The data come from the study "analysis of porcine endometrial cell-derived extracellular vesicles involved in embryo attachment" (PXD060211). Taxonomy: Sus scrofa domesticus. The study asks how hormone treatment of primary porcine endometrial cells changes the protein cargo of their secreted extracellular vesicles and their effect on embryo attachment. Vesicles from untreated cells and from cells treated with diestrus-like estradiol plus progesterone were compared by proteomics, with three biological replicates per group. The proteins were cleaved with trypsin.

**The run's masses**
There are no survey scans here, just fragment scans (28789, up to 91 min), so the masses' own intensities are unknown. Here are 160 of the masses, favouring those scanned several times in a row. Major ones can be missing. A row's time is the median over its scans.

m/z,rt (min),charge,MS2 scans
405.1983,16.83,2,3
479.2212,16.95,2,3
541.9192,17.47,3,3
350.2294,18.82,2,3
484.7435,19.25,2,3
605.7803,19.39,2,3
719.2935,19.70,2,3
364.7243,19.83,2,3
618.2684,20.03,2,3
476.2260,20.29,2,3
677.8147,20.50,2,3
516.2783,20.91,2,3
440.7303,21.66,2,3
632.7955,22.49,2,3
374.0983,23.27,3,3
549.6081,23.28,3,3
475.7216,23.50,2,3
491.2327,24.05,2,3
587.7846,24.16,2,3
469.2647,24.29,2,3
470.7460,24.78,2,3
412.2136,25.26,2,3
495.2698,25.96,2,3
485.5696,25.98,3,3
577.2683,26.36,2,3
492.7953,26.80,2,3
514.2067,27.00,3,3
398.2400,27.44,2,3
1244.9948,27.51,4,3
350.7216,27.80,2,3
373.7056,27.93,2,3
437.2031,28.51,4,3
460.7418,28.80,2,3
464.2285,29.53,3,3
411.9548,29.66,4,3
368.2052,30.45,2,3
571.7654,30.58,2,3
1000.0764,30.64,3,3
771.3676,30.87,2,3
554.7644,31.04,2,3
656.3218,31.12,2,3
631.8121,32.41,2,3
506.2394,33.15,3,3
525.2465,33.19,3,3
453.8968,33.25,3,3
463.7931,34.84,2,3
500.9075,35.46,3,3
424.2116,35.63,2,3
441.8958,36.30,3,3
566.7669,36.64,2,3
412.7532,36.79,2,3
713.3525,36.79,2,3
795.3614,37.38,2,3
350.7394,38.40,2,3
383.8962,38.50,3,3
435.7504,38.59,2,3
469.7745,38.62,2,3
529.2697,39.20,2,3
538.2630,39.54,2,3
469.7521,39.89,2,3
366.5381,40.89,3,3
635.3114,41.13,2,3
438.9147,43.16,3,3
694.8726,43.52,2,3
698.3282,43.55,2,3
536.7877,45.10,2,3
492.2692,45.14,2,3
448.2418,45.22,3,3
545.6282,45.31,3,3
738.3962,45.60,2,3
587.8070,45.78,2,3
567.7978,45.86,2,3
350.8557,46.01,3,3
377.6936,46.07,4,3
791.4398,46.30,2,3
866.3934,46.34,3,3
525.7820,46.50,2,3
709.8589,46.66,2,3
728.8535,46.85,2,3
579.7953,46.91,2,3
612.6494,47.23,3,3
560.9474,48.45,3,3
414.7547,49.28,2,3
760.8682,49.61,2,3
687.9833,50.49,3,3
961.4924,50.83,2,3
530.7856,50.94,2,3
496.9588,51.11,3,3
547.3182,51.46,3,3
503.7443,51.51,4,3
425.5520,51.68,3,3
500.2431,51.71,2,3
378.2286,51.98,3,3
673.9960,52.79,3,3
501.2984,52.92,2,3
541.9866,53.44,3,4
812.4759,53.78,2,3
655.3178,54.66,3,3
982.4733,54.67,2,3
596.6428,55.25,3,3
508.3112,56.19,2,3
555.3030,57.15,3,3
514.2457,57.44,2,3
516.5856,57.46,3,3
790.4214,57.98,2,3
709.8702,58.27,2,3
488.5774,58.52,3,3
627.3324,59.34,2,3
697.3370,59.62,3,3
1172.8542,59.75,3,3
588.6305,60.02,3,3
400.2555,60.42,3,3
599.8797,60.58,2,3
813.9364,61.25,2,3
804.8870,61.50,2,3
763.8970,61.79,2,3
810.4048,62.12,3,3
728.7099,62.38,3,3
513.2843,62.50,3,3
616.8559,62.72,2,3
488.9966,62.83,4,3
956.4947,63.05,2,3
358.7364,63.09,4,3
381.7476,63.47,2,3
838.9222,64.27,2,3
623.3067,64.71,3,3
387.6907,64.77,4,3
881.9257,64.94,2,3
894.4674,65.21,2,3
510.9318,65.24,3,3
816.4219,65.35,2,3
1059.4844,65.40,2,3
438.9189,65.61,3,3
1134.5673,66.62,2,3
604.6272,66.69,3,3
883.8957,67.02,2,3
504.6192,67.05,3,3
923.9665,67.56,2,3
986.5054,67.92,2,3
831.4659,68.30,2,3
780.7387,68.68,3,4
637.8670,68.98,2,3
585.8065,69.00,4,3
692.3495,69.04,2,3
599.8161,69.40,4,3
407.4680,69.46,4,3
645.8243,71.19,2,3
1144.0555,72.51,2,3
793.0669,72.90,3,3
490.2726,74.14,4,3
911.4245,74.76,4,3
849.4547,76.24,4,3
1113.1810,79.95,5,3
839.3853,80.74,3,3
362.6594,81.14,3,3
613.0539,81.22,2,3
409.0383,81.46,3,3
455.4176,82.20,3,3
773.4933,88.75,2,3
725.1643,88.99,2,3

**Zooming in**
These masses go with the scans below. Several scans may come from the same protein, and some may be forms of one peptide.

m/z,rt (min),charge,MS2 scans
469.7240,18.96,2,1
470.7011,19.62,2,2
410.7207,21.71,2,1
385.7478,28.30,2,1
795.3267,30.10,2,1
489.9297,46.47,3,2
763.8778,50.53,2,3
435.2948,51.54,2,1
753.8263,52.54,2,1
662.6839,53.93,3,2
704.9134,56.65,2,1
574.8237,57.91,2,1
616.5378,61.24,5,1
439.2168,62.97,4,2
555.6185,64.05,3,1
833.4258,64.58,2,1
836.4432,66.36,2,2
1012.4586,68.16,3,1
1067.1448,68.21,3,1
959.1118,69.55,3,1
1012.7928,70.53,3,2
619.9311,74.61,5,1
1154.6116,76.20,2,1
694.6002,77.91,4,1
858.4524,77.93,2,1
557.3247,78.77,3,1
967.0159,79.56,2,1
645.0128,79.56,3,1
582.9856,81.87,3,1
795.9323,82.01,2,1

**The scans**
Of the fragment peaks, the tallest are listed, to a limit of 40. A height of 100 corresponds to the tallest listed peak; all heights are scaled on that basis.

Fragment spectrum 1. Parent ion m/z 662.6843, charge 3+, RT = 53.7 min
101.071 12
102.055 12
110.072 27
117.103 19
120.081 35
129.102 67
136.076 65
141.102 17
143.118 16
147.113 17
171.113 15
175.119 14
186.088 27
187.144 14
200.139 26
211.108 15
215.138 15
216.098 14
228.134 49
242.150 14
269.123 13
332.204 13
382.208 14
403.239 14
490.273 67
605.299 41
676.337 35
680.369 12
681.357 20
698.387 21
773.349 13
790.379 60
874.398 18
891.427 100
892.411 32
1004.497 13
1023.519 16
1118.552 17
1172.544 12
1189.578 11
Peak annotations: nothing assigned
Peptide call: unassigned

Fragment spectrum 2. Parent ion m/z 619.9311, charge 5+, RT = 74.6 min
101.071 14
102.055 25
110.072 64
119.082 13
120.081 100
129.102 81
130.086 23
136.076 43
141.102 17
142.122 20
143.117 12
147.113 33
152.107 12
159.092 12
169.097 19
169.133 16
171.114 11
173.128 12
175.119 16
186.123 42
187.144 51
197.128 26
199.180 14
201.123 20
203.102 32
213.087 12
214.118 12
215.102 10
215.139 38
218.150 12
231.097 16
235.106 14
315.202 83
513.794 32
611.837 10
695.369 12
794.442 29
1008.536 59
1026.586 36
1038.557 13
Peak annotations:
m/z 120.081: F immonium
m/z 315.202: y3
m/z 129.102: y1-H2O
m/z 110.072: H immonium
m/z 187.144: a2
m/z 215.139: b2
m/z 147.113: y1
m/z 203.102: int. TE-CO
m/z 197.128: b2-H2O
m/z 102.055: E immonium
m/z 130.086: y1-NH3
m/z 201.123: y2-NH3
m/z 169.097: int. PA
m/z 141.102: int. PA-CO
m/z 231.097: int. TE
m/z 235.106: int. FS
m/z 1038.557: y10
m/z 213.087: int. TE-H2O
m/z 218.150: y2
m/z 143.117: int. GL-CO
m/z 171.114: int. GL
Peptide call: LTESDFSGLNKLELLM(ox)LHSN(deam)GIHTIPAK (45%); else LTESDFSGLNKLELLM(ox)LHSNGIHTIPAK as its M+1 isotope (5%); else other (50%)
From: Immunoglobulin superfamily member 10 (IGSF10, A0A8D0QV45), if the peptide is right

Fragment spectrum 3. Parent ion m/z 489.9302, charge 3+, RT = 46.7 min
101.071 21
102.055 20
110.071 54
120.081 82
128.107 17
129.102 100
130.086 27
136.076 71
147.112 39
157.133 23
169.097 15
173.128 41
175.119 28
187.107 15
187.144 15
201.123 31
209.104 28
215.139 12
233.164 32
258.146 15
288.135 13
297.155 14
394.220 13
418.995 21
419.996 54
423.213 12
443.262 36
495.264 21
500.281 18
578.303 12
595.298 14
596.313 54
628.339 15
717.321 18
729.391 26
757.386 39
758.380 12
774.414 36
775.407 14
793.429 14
Peak annotations:
m/z 129.102: y1-H2O
m/z 136.076: Y immonium
m/z 110.071: H immonium
m/z 173.128: a2
m/z 757.386: y7-NH3
m/z 147.112: y1
m/z 443.262: y4
m/z 774.414: y7
m/z 201.123: b2
m/z 130.086: y1-NH3
m/z 101.071: Q immonium
m/z 258.146: y2-NH3
m/z 297.155: int. PAQ
m/z 423.213: int. WVH
Peptide call: VTWVHAPAYPAQK (90%)
From: Mucin 4, cell surface associated (A0A4X1TT25)

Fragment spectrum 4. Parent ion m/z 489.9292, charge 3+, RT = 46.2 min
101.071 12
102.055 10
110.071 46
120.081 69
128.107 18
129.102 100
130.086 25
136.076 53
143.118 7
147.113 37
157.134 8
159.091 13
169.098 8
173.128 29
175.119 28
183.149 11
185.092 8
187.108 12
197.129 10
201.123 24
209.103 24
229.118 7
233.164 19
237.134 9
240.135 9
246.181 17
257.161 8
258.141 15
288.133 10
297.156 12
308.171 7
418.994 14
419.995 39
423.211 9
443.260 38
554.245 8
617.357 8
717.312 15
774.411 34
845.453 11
Same precursor as scan 3. The peaks in common include scan 3's b2, y1, y4 and y7.
Peak annotations:
m/z 129.102: y1-H2O
m/z 136.076: Y immonium
m/z 110.071: H immonium
m/z 443.260: y4
m/z 147.113: y1
m/z 774.411: y7
m/z 173.128: a2
m/z 130.086: y1-NH3
m/z 201.123: b2
m/z 258.141: y2-NH3
m/z 159.091: W immonium
m/z 101.071: Q immonium
m/z 297.156: int. PAQ
m/z 845.453: y8
m/z 240.135: int. APA
m/z 423.211: int. WVH
m/z 257.161: y2-H2O
m/z 308.171: int. VHA
Peptide call: VTWVHAPAYPAQK (90%)
From: Mucin 4, cell surface associated (A0A4X1TT25)

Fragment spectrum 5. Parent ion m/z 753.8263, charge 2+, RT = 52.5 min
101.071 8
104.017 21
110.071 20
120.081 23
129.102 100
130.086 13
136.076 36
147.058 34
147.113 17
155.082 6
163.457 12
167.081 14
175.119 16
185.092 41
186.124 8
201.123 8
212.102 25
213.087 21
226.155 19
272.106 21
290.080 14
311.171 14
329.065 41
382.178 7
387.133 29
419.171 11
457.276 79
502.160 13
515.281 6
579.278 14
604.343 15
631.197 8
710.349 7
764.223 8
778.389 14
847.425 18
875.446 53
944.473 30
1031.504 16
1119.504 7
Peak annotations:
m/z 129.102: y1-H2O
m/z 457.276: y4
m/z 875.446: y7
m/z 185.092: a2
m/z 387.133: b3
m/z 120.081: F immonium
m/z 213.087: b2
m/z 147.113: y1
m/z 604.343: y5
m/z 778.389: y6
m/z 311.171: int. PNV
m/z 130.086: y1-NH3
m/z 502.160: b4
m/z 631.197: b5
m/z 1119.504: y9
Peptide call: DPC[+71.0371]DEPC[+71.0371]FPNVK as its M+1 isotope (90%)
From: Mucin 4, cell surface associated (A0A4X1TT25)

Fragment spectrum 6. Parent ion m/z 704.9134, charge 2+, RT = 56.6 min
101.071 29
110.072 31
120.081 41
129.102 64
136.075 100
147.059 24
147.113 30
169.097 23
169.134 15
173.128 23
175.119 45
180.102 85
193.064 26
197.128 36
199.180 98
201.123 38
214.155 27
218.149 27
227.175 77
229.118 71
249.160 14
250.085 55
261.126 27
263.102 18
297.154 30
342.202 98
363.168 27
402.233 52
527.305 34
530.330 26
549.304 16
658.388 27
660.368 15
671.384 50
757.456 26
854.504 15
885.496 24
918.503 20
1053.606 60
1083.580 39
Peak annotations:
m/z 199.180: a2
m/z 227.175: b2
m/z 129.102: y1-H2O
m/z 1053.606: y10
m/z 201.123: y2-NH3
m/z 527.305: y10++
m/z 297.154: int. PAQ
m/z 147.113: y1
m/z 101.071: Q immonium
m/z 658.388: y6
m/z 218.149: y2
m/z 530.330: y5
m/z 757.456: y7
Peptide call: LLEPAQVQQLAAK (99%)
From: Xyloside xylosyltransferase 1 (XXYLT1, A0A4X1U5S8)

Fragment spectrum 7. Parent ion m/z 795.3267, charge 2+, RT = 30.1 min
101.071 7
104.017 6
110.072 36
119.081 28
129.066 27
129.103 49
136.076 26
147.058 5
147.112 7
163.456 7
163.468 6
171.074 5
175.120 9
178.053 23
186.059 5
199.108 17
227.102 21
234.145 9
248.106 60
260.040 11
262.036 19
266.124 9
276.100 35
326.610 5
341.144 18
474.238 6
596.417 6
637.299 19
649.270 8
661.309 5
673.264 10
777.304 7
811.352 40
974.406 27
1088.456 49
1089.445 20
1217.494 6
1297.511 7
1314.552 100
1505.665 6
Peak annotations:
m/z 1314.552: y10
m/z 248.106: a2
m/z 1088.456: y8
m/z 811.352: y6
m/z 276.100: b2
m/z 974.406: y7
m/z 136.076: Y immonium
m/z 227.102: int. PE
m/z 637.299: y5
m/z 341.144: int. PEN
m/z 199.108: int. PE-CO
m/z 175.120: y1
m/z 649.270: y10-NH3++
m/z 1297.511: y10-NH3
m/z 101.071: Q immonium
m/z 1217.494: y9
m/z 474.238: y4
Peptide call: TC[+71.0371]PENYC[+71.0371]YNQGR (90%)
From: Mucin 4, cell surface associated (A0A4X1TT25)

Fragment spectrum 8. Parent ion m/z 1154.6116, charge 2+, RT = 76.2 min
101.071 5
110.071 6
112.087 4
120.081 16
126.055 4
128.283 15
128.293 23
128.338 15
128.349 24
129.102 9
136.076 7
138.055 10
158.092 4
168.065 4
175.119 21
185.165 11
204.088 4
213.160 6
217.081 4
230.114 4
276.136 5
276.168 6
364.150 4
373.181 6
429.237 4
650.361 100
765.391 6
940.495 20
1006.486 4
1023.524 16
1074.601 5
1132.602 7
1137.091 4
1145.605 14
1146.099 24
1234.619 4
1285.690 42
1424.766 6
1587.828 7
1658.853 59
Peak annotations:
m/z 650.361: y5
m/z 1658.853: b15
m/z 1285.690: y12
m/z 1146.099: precursor-NH3++
m/z 175.119: y1
m/z 940.495: y16++
m/z 1023.524: b8
m/z 120.081: F immonium
m/z 1145.605: precursor-H2O++
m/z 185.165: a2
m/z 1587.828: y14-NH3
m/z 136.076: Y immonium
m/z 213.160: b2
m/z 765.391: y6
m/z 276.168: y2
m/z 373.181: y3-NH3
m/z 1424.766: y13-NH3
m/z 1074.601: y9
m/z 276.136: int. FQ
m/z 101.071: Q immonium
m/z 1234.619: b11
m/z 158.092: y1-NH3
m/z 364.150: int. SEF
m/z 112.087: R-NH3 immonium
m/z 217.081: int. SE
m/z 429.237: b4
Peptide call: VISEFQYRPGGPVIDFLNTR (90%)
From: Mucin 4, cell surface associated (A0A4X1TT25)

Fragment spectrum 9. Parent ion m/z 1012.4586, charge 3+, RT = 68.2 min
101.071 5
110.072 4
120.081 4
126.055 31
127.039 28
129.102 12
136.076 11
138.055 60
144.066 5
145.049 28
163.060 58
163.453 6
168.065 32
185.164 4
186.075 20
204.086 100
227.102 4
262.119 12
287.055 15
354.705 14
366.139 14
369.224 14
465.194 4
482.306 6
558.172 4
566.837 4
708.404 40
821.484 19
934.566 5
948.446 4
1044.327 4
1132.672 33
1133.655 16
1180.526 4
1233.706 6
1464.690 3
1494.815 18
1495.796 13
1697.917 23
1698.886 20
Peak annotations:
m/z 204.086: HexNAc
m/z 138.055: HexNAc fragment
m/z 708.404: y6
m/z 1132.672: y10
m/z 168.065: HexNAc-2H2O
m/z 1697.917: Y1
m/z 186.075: HexNAc-H2O
m/z 821.484: y7
m/z 1494.815: Y0
m/z 366.139: HexHexNAc
m/z 369.224: y3
m/z 354.705: y6++
m/z 262.119: b2
m/z 1233.706: y11
m/z 482.306: y4
m/z 934.566: y8
m/z 144.066: HexNAc fragment
m/z 227.102: int. PE
m/z 566.837: y10++
m/z 120.081: F immonium
Peptide call: N(HexNAc2Hex7)FTPTILPELPPR (90%)
From: Mucin 4, cell surface associated (A0A4X1TT25)

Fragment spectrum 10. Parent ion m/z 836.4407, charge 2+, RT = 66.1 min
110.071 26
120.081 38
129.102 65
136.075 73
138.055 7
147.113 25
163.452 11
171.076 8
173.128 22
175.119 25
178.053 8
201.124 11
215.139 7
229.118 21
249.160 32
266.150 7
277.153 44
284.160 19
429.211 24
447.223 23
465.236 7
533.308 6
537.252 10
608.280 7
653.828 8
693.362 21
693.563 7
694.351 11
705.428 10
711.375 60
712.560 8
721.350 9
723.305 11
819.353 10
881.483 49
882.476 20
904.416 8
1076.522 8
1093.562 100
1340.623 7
Peak annotations:
m/z 1093.562: y10
m/z 136.075: Y immonium
m/z 711.375: y6
m/z 881.483: y8
m/z 277.153: b2
m/z 249.160: a2
m/z 175.119: y1
m/z 447.223: b4-H2O
m/z 173.128: int. SI-CO
m/z 693.362: y6-H2O
m/z 229.118: int. VE
m/z 201.124: int. SI
m/z 694.351: y6-NH3
m/z 215.139: int. LT
m/z 465.236: b4
Peptide call: YLTSIPDGIPPNVER as its M+1 isotope (90%)
From: Immunoglobulin superfamily member 10 (IGSF10, A0A8D0QV45)

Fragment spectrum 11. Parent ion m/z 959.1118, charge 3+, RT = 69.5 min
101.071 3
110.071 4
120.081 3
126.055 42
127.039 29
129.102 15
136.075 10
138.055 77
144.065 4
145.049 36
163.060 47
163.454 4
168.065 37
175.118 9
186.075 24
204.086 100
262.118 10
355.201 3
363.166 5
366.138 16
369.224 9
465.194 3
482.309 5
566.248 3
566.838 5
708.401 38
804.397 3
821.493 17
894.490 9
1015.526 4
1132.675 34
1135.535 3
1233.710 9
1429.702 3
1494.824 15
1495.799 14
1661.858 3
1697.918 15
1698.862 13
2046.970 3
Peak annotations:
m/z 204.086: HexNAc
m/z 138.055: HexNAc fragment
m/z 708.401: y6
m/z 168.065: HexNAc-2H2O
m/z 1132.675: y10
m/z 186.075: HexNAc-H2O
m/z 821.493: y7
m/z 366.138: HexHexNAc
m/z 1494.824: Y0
m/z 1697.918: Y1
m/z 262.118: b2
m/z 369.224: y3
m/z 1233.710: y11
m/z 175.118: y1
m/z 566.838: y10++
m/z 363.166: b3
m/z 482.309: y4
m/z 144.065: HexNAc fragment
m/z 120.081: F immonium
Peptide call: N(HexNAc2Hex6)FTPTILPELPPR as its M+2 isotope (90%)
From: Mucin 4, cell surface associated (A0A4X1TT25)

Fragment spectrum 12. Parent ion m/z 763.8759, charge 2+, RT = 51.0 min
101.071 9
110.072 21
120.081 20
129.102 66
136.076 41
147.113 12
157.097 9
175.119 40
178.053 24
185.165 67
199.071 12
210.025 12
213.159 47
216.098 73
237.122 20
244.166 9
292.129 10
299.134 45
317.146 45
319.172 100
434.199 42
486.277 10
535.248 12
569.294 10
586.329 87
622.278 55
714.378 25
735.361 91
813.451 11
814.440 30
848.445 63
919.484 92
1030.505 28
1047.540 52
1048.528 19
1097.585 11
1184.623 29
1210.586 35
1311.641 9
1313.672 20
Peak annotations:
m/z 319.172: y3
m/z 919.484: y9
m/z 735.361: y7
m/z 216.098: b2
m/z 848.445: y8
m/z 622.278: y6
m/z 1047.540: y10
m/z 317.146: b3
m/z 299.134: b3-H2O
m/z 434.199: y4
m/z 136.076: Y immonium
m/z 175.119: y1
m/z 1030.505: y10-NH3
m/z 535.248: y5
m/z 199.071: b2-NH3
m/z 292.129: int. YQ
m/z 101.071: Q immonium
m/z 1311.641: y12
Peptide call: TNTYQAILSTDGSR (99%)
From: Mucin 4, cell surface associated (A0A4X1TT25)

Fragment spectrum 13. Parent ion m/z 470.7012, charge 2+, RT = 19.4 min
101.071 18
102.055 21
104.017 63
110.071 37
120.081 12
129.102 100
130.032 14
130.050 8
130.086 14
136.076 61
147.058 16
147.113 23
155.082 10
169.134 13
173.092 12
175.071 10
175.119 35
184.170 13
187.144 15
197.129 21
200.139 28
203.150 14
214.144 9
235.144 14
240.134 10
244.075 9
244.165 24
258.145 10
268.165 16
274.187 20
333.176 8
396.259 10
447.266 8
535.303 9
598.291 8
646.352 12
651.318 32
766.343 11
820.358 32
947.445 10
Peak annotations:
m/z 175.119: y1
m/z 651.318: y6
m/z 147.058: a1
m/z 120.081: F immonium
m/z 766.343: y7
Peptide call: C[+71.0371]DGNTFGR (90%)
From: Mucin 4, cell surface associated (A0A4X1TT25)

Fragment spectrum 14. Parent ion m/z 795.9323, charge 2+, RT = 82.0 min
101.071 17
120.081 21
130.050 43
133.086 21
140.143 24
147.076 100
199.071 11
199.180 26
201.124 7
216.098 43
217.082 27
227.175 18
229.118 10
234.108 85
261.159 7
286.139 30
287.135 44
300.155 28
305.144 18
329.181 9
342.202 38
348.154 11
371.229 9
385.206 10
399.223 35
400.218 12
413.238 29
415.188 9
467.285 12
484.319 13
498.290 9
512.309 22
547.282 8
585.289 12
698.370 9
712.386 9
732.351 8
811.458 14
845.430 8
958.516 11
Peak annotations:
m/z 147.076: y1
m/z 234.108: y2
m/z 287.135: y3-H2O
m/z 130.050: y1-NH3
m/z 216.098: y2-H2O
m/z 342.202: b3
m/z 399.223: int. LDAV
m/z 286.139: int. DAV
m/z 413.238: b4
m/z 300.155: int. LDA
m/z 217.082: y2-NH3
m/z 199.180: a2
m/z 512.309: b5
m/z 120.081: F immonium
m/z 227.175: b2
m/z 305.144: y3
m/z 101.071: Q immonium
m/z 811.458: b8
m/z 400.218: int. LSQA
m/z 348.154: int. EAF
m/z 958.516: b9
m/z 385.206: int. DAVV
m/z 229.118: int. LD
m/z 329.181: int. LSQ
m/z 415.188: y4-H2O
m/z 201.124: int. LS
m/z 261.159: int. FL
Peptide call: LLDAVVEAFLSQASQ (90%)
From: Mucin 4, cell surface associated (A0A4X1TT25)

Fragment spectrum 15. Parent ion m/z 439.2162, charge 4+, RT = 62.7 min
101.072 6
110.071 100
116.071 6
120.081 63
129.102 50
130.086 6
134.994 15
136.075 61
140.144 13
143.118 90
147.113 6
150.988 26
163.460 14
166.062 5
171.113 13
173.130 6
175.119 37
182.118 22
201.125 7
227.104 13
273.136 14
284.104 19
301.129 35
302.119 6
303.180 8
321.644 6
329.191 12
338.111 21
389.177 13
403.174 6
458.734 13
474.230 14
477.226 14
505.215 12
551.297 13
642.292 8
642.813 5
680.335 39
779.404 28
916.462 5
Peak annotations:
m/z 110.071: H immonium
m/z 143.118: a2
m/z 120.081: F immonium
m/z 136.075: Y immonium
m/z 680.335: y5
m/z 175.119: y1
m/z 301.129: int. YH
m/z 779.404: y6
m/z 273.136: int. YH-CO
m/z 474.230: y11+++
m/z 458.734: y7++
m/z 171.113: b2
m/z 551.297: y4
m/z 303.180: y2
m/z 101.072: Q immonium
m/z 916.462: y7
Peptide call: GLYHFGYHVETFQR (99%)
From: C1q domain-containing protein (A0A8D1JBW3)

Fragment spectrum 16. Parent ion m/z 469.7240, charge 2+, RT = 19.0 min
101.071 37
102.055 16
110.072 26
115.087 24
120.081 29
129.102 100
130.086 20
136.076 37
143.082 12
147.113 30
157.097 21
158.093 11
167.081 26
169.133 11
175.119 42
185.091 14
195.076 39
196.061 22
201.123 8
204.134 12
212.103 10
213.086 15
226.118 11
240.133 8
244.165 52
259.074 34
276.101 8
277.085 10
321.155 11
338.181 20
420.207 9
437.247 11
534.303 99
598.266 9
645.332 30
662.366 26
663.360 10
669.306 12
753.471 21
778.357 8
Peak annotations:
m/z 534.303: y4
m/z 175.119: y1
m/z 136.076: Y immonium
m/z 101.071: Q immonium
m/z 259.074: b2-H2O
m/z 645.332: y5-NH3
m/z 662.366: y5
m/z 338.181: y2
m/z 102.055: a1
m/z 213.086: b2-CH4SO
m/z 321.155: y2-NH3
m/z 158.093: y1-NH3
m/z 437.247: y3
m/z 277.085: b2
Peptide call: EM(ox)QPVYR (99%)
From: Xyloside xylosyltransferase 1 (XXYLT1, A0A4X1U5S8)

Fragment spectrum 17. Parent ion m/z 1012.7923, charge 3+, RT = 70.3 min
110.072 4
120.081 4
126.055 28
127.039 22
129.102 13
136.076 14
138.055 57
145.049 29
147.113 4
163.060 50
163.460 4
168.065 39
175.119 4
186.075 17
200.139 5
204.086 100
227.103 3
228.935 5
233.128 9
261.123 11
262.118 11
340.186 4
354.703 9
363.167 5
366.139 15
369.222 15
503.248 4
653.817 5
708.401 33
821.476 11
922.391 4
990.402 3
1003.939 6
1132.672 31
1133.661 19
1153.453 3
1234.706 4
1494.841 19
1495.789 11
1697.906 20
Peak annotations:
m/z 204.086: HexNAc
m/z 138.055: HexNAc fragment
m/z 168.065: HexNAc-2H2O
m/z 708.401: y6
m/z 1132.672: y10
m/z 1697.906: Y1
m/z 1494.841: Y0
m/z 186.075: HexNAc-H2O
m/z 366.139: HexHexNAc
m/z 369.222: y3
m/z 262.118: b2
m/z 821.476: y7
m/z 354.703: y6++
m/z 363.167: b3
m/z 175.119: y1
m/z 120.081: F immonium
m/z 340.186: int. LPE
m/z 227.103: int. PE
Peptide call: N(HexNAc2Hex7)FTPTILPELPPR as its M+1 isotope (90%)
From: Mucin 4, cell surface associated (A0A4X1TT25)

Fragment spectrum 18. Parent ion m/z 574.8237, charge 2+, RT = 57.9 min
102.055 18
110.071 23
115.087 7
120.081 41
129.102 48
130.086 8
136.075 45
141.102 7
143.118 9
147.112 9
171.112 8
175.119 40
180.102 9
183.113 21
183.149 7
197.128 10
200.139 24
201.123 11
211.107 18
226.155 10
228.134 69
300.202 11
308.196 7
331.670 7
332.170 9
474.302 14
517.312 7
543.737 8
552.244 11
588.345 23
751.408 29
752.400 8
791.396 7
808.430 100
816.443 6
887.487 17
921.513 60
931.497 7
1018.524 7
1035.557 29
Peak annotations:
m/z 808.430: y7
m/z 228.134: b2
m/z 921.513: y8
m/z 136.075: Y immonium
m/z 175.119: y1
m/z 1035.557: y9
m/z 751.408: y6
m/z 200.139: a2
m/z 588.345: y5
m/z 183.113: int. SL-H2O
m/z 211.107: b2-NH3
m/z 474.302: y4
m/z 201.123: int. SL
m/z 143.118: int. LG-CO
m/z 171.112: int. LG
m/z 1018.524: y9-NH3
m/z 791.396: y7-NH3
Peptide call: INLGYNSLVR (99%)
From: Immunoglobulin superfamily member 10 (IGSF10, A0A8D0QV45)

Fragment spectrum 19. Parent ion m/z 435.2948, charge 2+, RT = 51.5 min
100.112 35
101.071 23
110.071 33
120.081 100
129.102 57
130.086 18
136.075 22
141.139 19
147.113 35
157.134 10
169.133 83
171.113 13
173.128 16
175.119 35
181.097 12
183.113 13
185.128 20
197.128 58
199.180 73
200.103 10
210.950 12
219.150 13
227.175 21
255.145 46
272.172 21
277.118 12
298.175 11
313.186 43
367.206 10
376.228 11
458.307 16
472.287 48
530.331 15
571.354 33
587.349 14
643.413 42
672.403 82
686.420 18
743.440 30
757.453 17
Peak annotations:
m/z 199.180: a2
m/z 129.102: y1-H2O
m/z 643.413: y6
m/z 147.113: y1
m/z 101.071: Q immonium
m/z 227.175: b2
m/z 130.086: y1-NH3
m/z 530.331: y5
Peptide call: LIIAQIAK (70%); else ILQAIALK (20%)
From: Biotinidase (BTD, A0A0B8RZQ6), if the peptide is right

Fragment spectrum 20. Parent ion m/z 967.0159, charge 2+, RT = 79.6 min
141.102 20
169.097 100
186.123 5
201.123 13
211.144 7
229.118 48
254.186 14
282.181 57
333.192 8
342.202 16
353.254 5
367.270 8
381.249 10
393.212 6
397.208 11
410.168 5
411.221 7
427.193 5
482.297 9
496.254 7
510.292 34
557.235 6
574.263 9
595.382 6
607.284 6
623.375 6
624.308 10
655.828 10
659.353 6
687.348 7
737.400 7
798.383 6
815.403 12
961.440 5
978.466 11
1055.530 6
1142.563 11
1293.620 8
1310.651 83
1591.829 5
Peak annotations:
m/z 169.097: int. PA
m/z 1310.651: y11
m/z 282.181: int. LPA
m/z 229.118: b2
m/z 510.292: b5
m/z 141.102: int. PA-CO
m/z 342.202: b3
m/z 201.123: a2
m/z 1142.563: y9
m/z 624.308: y4
m/z 655.828: y11++
m/z 574.263: int. PASGNF
m/z 482.297: a5
m/z 333.192: y2
m/z 1293.620: y11-NH3
m/z 496.254: y3
m/z 211.144: int. LP
m/z 737.400: y5
m/z 411.221: int. ELPA
m/z 623.375: b6
m/z 607.284: y4-NH3
m/z 595.382: a6
m/z 1055.530: y8
m/z 427.193: int. PASGN
m/z 1591.829: y14
Peptide call: VELPAIPASGNFLQYWK (99%)
From: Mucin 4, cell surface associated (A0A4X1TT25)

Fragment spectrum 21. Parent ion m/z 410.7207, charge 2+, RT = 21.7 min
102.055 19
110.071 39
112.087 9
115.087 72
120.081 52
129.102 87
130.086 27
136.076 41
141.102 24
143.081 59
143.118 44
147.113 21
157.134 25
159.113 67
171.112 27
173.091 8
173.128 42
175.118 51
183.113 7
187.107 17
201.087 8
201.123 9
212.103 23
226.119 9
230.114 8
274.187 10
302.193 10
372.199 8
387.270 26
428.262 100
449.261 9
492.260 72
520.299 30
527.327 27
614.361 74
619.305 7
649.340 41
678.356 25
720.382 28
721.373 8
Peak annotations:
m/z 428.262: y4-CH4SO
m/z 614.361: y6-CH4SO
m/z 492.260: y4
m/z 115.087: a2
m/z 143.081: b2
m/z 175.118: y1
m/z 527.327: y5-CH4SO
m/z 678.356: y6
m/z 212.103: b3-H2O
m/z 112.087: R-NH3 immonium
m/z 230.114: b3
Peptide call: AASVGLM(ox)R (98%)
From: C1q domain-containing protein (A0A8D1JBW3)

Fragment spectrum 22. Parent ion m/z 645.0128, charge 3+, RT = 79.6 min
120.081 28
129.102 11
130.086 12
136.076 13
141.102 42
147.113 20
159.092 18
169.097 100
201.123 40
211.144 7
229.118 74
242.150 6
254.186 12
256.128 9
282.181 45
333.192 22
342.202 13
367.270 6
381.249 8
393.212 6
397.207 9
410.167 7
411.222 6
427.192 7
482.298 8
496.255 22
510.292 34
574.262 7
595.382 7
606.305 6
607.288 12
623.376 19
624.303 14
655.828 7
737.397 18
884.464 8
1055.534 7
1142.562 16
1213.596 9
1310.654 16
The same neutral mass as scan 20, in a different charge state and at about the same time. Recurring here: scan 20's b6, y2, y3, y5, y8, y9, y11 and y11++.
Peak annotations:
m/z 169.097: int. PA
m/z 229.118: b2
m/z 282.181: int. LPA
m/z 141.102: int. PA-CO
m/z 201.123: a2
m/z 510.292: b5
m/z 120.081: F immonium
m/z 333.192: y2
m/z 496.255: y3
m/z 147.113: y1
m/z 623.376: b6
m/z 159.092: W immonium
m/z 737.397: y5
m/z 1142.562: y9
m/z 1310.654: y11
m/z 342.202: b3
m/z 136.076: Y immonium
m/z 607.288: y4-NH3
m/z 130.086: y1-NH3
m/z 129.102: y1-H2O
m/z 256.128: int. PAS
m/z 1213.596: y10
m/z 884.464: y6
m/z 482.298: a5
m/z 211.144: int. LP
m/z 595.382: a6
m/z 1055.534: y8
m/z 655.828: y11++
m/z 574.262: int. PASGNF
m/z 427.192: int. PASGN
m/z 242.150: int. LQ
m/z 411.222: int. ELPA
m/z 606.305: y4-H2O
Peptide call: VELPAIPASGNFLQYWK (99%)
From: Mucin 4, cell surface associated (A0A4X1TT25)

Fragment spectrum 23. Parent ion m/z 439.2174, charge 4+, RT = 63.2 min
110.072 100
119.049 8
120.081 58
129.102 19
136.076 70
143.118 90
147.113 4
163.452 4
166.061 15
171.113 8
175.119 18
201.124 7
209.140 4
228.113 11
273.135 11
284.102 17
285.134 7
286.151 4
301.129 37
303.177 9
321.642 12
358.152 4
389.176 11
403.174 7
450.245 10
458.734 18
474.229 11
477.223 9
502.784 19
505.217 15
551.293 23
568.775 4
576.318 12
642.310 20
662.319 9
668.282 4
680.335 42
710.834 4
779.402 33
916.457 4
The same precursor as scan 15. Recurring here: that scan's y1, y2, y4, y5, y6, y7, y7++ and y11+++.
Peak annotations:
m/z 110.072: H immonium
m/z 143.118: a2
m/z 136.076: Y immonium
m/z 120.081: F immonium
m/z 680.335: y5
m/z 301.129: int. YH
m/z 779.402: y6
m/z 551.293: y4
m/z 642.310: y10++
m/z 458.734: y7++
m/z 175.119: y1
m/z 505.217: int. YHFG
m/z 474.229: y11+++
m/z 273.135: int. YH-CO
m/z 450.245: y3
m/z 662.319: y5-H2O
m/z 303.177: y2
m/z 171.113: b2
m/z 285.134: int. HF
m/z 286.151: y2-NH3
m/z 710.834: y11++
m/z 916.457: y7
m/z 358.152: int. GYH
m/z 568.775: y9++
Peptide call: GLYHFGYHVETFQR (99%)
From: C1q domain-containing protein (A0A8D1JBW3)

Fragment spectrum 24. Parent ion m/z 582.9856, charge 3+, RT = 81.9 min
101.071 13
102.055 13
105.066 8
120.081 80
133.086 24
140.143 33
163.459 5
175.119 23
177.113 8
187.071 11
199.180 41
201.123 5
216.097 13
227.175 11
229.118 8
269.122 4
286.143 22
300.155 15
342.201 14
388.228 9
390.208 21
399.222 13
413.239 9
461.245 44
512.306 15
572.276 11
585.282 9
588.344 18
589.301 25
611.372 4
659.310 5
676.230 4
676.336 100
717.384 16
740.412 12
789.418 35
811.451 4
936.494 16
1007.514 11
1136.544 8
Compared with scan 14, the neutral mass is about 156.08 Da heavier. Recurring here: that scan's b2, b3, b4, b5 and b8.
Peak annotations:
m/z 676.336: y6
m/z 120.081: F immonium
m/z 461.245: y4
m/z 199.180: a2
m/z 789.418: y7
m/z 589.301: y5
m/z 175.119: y1
m/z 390.208: y3
m/z 936.494: y8
m/z 512.306: b5
m/z 300.155: int. LDA
m/z 342.201: b3
m/z 101.071: Q immonium
m/z 216.097: int. SQ
m/z 399.222: int. LDAV
m/z 102.055: E immonium
m/z 740.412: b7
m/z 227.175: b2
m/z 187.071: int. DA
m/z 1007.514: y9
m/z 572.276: y5-NH3
m/z 413.239: b4
m/z 229.118: int. LD
m/z 201.123: int. LS
m/z 659.310: y6-NH3
m/z 811.451: b8
m/z 611.372: b6
Peptide call: LLDAVVEAFLSQASQR (99%)
From: Mucin 4, cell surface associated (A0A4X1TT25)

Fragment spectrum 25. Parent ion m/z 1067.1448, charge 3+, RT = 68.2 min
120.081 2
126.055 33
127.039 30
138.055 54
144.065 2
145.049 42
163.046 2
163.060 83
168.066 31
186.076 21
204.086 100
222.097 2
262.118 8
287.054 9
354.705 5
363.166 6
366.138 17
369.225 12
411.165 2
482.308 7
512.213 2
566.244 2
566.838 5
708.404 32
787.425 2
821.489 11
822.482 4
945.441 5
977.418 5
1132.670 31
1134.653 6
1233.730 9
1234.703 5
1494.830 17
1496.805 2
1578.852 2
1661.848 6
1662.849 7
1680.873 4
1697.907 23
Peak annotations:
m/z 204.086: HexNAc
m/z 138.055: HexNAc fragment
m/z 708.404: y6
m/z 1132.670: y10
m/z 168.066: HexNAc-2H2O
m/z 1697.907: Y1
m/z 186.076: HexNAc-H2O
m/z 1494.830: Y0
m/z 366.138: HexHexNAc
m/z 369.225: y3
m/z 821.489: y7
m/z 1233.730: y11
m/z 262.118: b2
m/z 482.308: y4
m/z 363.166: b3
m/z 354.705: y6++
m/z 566.838: y10++
m/z 144.065: HexNAc fragment
m/z 787.425: b7
m/z 120.081: F immonium
Peptide call: N(HexNAc2Hex8)FTPTILPELPPR as its M+2 isotope (90%)
From: Mucin 4, cell surface associated (A0A4X1TT25)

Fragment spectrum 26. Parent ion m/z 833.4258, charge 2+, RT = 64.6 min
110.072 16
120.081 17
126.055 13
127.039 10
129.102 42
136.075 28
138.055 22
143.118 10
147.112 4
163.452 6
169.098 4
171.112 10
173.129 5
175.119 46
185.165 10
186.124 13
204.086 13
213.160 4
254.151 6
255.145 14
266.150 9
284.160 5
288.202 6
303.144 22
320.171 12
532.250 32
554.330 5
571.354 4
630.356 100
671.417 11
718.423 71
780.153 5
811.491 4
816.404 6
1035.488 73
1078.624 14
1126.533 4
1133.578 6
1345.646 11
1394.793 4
Peak annotations:
m/z 630.356: y6
m/z 1035.488: b8
m/z 175.119: y1
m/z 532.250: b4
m/z 136.075: Y immonium
m/z 303.144: b2-NH3
m/z 120.081: F immonium
m/z 320.171: b2
m/z 171.112: int. GL
m/z 143.118: int. GL-CO
m/z 288.202: y2
Peptide call: YRPDQFLDPTSGLR as its M+1 isotope (90%)
From: Mucin 4, cell surface associated (A0A4X1TT25)

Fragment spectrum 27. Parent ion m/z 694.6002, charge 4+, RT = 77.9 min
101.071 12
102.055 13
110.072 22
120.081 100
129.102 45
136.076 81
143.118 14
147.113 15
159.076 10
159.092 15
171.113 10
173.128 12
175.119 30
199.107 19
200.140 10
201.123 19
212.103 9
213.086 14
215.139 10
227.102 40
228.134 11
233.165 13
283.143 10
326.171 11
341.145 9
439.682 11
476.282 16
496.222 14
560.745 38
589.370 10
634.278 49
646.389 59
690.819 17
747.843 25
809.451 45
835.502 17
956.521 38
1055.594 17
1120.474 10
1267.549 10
Peak annotations:
m/z 120.081: F immonium
m/z 136.076: Y immonium
m/z 646.389: y6
m/z 634.278: b10++
m/z 809.451: y7
m/z 227.102: int. PE
m/z 560.745: b9++
m/z 956.521: y8
m/z 175.119: y1
m/z 747.843: b12++
m/z 110.072: H immonium
m/z 201.123: int. SL
m/z 199.107: int. PE-CO
m/z 1055.594: y9
m/z 690.819: b11++
m/z 476.282: y4
m/z 143.118: int. GL-CO
m/z 496.222: b8++
m/z 102.055: E immonium
m/z 173.128: int. SL-CO
m/z 439.682: b7++
m/z 228.134: int. NI
m/z 326.171: int. PEV
m/z 1120.474: b9
m/z 200.140: int. NI-CO
m/z 171.113: int. GL
m/z 589.370: y5
m/z 1267.549: b10
m/z 215.139: int. LT
m/z 212.103: int. NP
m/z 341.145: int. NPE
Peptide call: LHM(ox)DHNNIEFINPEVFYGLTSLR (90%)
From: Immunoglobulin superfamily member 10 (IGSF10, A0A8D0QV45)

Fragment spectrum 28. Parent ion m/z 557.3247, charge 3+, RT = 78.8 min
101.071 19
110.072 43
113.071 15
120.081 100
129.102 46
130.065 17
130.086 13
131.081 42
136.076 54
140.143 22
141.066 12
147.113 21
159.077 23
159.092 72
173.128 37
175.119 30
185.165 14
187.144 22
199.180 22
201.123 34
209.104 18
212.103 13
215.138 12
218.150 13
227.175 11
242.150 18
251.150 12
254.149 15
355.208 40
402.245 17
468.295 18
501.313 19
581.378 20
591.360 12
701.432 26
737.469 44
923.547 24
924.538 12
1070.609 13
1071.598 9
Peak annotations:
m/z 120.081: F immonium
m/z 159.092: W immonium
m/z 129.102: y1-H2O
m/z 737.469: y7
m/z 110.072: H immonium
m/z 131.081: a2
m/z 355.208: y3
m/z 201.123: y2-NH3
m/z 923.547: y8
m/z 159.077: b2
m/z 199.180: int. LL-CO
m/z 187.144: int. TI-CO
m/z 147.113: y1
m/z 581.378: y5
m/z 101.071: Q immonium
m/z 242.150: int. IQ
m/z 209.104: int. HA
m/z 468.295: y4
m/z 254.149: b3-H2O
m/z 1070.609: y9
m/z 218.150: y2
m/z 130.086: y1-NH3
m/z 141.066: b2-H2O
m/z 251.150: int. LH
m/z 215.138: int. TI
m/z 227.175: int. LL
Peptide call: GTIQTVFWGVLLHAK (90%)
From: C1q domain-containing protein (A0A8D1JBW3)

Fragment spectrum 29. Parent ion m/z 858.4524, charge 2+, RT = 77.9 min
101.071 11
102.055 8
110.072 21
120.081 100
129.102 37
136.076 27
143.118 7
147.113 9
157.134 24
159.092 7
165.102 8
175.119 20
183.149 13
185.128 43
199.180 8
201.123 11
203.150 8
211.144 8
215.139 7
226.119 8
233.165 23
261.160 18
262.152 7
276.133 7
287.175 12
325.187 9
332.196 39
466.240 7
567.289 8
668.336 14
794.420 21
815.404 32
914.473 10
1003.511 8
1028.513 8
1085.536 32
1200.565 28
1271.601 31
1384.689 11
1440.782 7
Peak annotations: nothing assigned
Peptide call: no confident match

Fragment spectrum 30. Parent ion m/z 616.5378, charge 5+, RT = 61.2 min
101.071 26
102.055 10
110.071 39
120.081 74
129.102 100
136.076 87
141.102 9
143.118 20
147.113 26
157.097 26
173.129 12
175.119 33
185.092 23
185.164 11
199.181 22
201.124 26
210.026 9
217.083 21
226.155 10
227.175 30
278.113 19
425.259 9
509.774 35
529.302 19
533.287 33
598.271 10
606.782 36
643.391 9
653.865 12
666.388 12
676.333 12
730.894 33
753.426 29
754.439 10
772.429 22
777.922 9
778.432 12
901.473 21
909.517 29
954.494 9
Peak annotations:
m/z 120.081: F immonium
m/z 110.071: H immonium
m/z 175.119: y1
m/z 753.426: y6
m/z 909.517: y8
m/z 101.071: Q immonium
m/z 157.097: a2
m/z 185.092: b2
m/z 666.388: y5
m/z 425.259: y3
m/z 777.922: b15++
Peptide call: SPATAPKPM(ox)PPRPPLPNQQFGVSLQHLR as its M+1 isotope (50%); else other (50%)
From: Rho GTPase activating protein 1 (ARHGAP1, A0A287AZG0), if the peptide is right

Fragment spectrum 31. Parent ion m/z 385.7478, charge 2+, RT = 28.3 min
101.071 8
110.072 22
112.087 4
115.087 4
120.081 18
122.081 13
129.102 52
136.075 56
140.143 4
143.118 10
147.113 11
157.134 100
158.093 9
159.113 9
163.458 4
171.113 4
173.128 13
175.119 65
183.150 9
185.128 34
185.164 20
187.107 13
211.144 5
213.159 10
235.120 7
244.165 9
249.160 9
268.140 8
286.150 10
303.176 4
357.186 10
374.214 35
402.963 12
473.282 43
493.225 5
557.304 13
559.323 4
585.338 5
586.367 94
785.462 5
Peak annotations:
m/z 157.134: a2
m/z 586.367: y5
m/z 175.119: y1
m/z 473.282: y4
m/z 374.214: y3
m/z 185.128: b2
m/z 185.164: int. LV-CO
m/z 143.118: int. VA-CO
m/z 357.186: y3-NH3
m/z 213.159: int. LV
m/z 286.150: y2-NH3
m/z 158.093: y1-NH3
m/z 101.071: Q immonium
m/z 171.113: int. VA
m/z 303.176: y2
m/z 112.087: R-NH3 immonium
Peptide call: AILVAQR (99%)
From: Osteopontin (SPP1, P14287)

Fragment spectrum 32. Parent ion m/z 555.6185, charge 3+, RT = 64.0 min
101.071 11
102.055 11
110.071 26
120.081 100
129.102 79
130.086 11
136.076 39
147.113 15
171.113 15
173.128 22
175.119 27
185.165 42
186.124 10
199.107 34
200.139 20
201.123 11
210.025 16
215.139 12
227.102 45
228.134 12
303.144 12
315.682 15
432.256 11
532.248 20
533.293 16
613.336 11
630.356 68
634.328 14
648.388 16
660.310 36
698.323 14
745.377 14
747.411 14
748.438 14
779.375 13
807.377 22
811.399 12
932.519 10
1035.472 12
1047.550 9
Peak annotations:
m/z 120.081: F immonium
m/z 630.356: y6
m/z 136.076: Y immonium
m/z 660.310: b5
m/z 199.107: int. PT
m/z 175.119: y1
m/z 807.377: b6
m/z 532.248: b4
m/z 315.682: y6++
m/z 171.113: int. GL
m/z 745.377: y7
m/z 303.144: b2-NH3
m/z 432.256: y4
m/z 101.071: Q immonium
m/z 613.336: y6-NH3
Peptide call: YRPDQFLDPTSGLR (99%)
From: Mucin 4, cell surface associated (A0A4X1TT25)

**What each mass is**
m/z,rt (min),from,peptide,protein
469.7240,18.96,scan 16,EM(ox)QPVYR,XXYLT1
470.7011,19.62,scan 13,C[+71.0371]DGNTFGR,"Mucin 4, cell surface associated (A0A4X1TT25)"
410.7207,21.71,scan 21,AASVGLM(ox)R,C1q domain-containing protein (A0A8D1JBW3)
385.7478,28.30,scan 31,AILVAQR,SPP1
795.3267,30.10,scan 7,TC[+71.0371]PENYC[+71.0371]YNQGR,"Mucin 4, cell surface associated (A0A4X1TT25)"
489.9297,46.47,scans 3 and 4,VTWVHAPAYPAQK,"Mucin 4, cell surface associated (A0A4X1TT25)"
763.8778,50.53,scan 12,TNTYQAILSTDGSR,"Mucin 4, cell surface associated (A0A4X1TT25)"
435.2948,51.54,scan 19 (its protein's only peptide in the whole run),LIIAQIAK (uncertain),"BTD, if the peptide is right (rests on one peptide)"
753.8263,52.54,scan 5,DPC[+71.0371]DEPC[+71.0371]FPNVK as its M+1 isotope,"Mucin 4, cell surface associated (A0A4X1TT25)"
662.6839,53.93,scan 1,unknown,-
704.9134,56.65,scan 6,LLEPAQVQQLAAK,XXYLT1
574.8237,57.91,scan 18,INLGYNSLVR,IGSF10
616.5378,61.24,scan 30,SPATAPKPM(ox)PPRPPLPNQQFGVSLQHLR as its M+1 isotope (only a guess),"ARHGAP1, if the peptide is right"
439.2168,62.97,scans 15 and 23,GLYHFGYHVETFQR,C1q domain-containing protein (A0A8D1JBW3)
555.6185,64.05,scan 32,YRPDQFLDPTSGLR,"Mucin 4, cell surface associated (A0A4X1TT25)"
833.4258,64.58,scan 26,YRPDQFLDPTSGLR as its M+1 isotope,"Mucin 4, cell surface associated (A0A4X1TT25)"
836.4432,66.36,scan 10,YLTSIPDGIPPNVER as its M+1 isotope,IGSF10
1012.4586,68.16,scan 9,N(HexNAc2Hex7)FTPTILPELPPR,"Mucin 4, cell surface associated (A0A4X1TT25)"
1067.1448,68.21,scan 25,N(HexNAc2Hex8)FTPTILPELPPR as its M+2 isotope,"Mucin 4, cell surface associated (A0A4X1TT25)"
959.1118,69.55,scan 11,N(HexNAc2Hex6)FTPTILPELPPR as its M+2 isotope,"Mucin 4, cell surface associated (A0A4X1TT25)"
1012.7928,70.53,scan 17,N(HexNAc2Hex7)FTPTILPELPPR as its M+1 isotope,"Mucin 4, cell surface associated (A0A4X1TT25)"
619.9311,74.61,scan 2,LTESDFSGLNKLELLM(ox)LHSN(deam)GIHTIPAK (only a guess),"IGSF10, if the peptide is right"
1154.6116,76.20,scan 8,VISEFQYRPGGPVIDFLNTR,"Mucin 4, cell surface associated (A0A4X1TT25)"
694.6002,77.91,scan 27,LHM(ox)DHNNIEFINPEVFYGLTSLR,IGSF10
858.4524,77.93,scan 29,unknown,-
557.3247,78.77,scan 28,GTIQTVFWGVLLHAK,C1q domain-containing protein (A0A8D1JBW3)
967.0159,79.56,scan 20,VELPAIPASGNFLQYWK,"Mucin 4, cell surface associated (A0A4X1TT25)"
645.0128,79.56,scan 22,VELPAIPASGNFLQYWK,"Mucin 4, cell surface associated (A0A4X1TT25)"
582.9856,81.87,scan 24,LLDAVVEAFLSQASQR,"Mucin 4, cell surface associated (A0A4X1TT25)"
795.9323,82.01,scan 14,LLDAVVEAFLSQASQ,"Mucin 4, cell surface associated (A0A4X1TT25)"

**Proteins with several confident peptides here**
- Scans 3, 4, 5, 7, 8, 9, 11, 12, 13, 14, 17, 20, 22, 24, 25, 26 and 32: 11 peptides of Mucin 4, cell surface associated (A0A4X1TT25). These scans cover residues 172-184, 188-201, 250-263, 783-790, 797-808, 842-853, 884-896 and 938-990 of its 1138 residues.
- Scans 6 and 16: 2 peptides of Xyloside xylosyltransferase 1 (XXYLT1, A0A4X1U5S8). These scans cover residues 256-262 and 309-321 of its 393 residues.
- Scans 10, 18 and 27: 3 peptides of Immunoglobulin superfamily member 10 (IGSF10, A0A8D0QV45). These scans cover residues 163-187 and 250-272 of its 2718 residues. Scan 2 may belong here too.
- Scans 15, 21, 23 and 28: 3 peptides of C1q domain-containing protein (A0A8D1JBW3). These scans cover residues 142-163 and 210-224 of its 244 residues.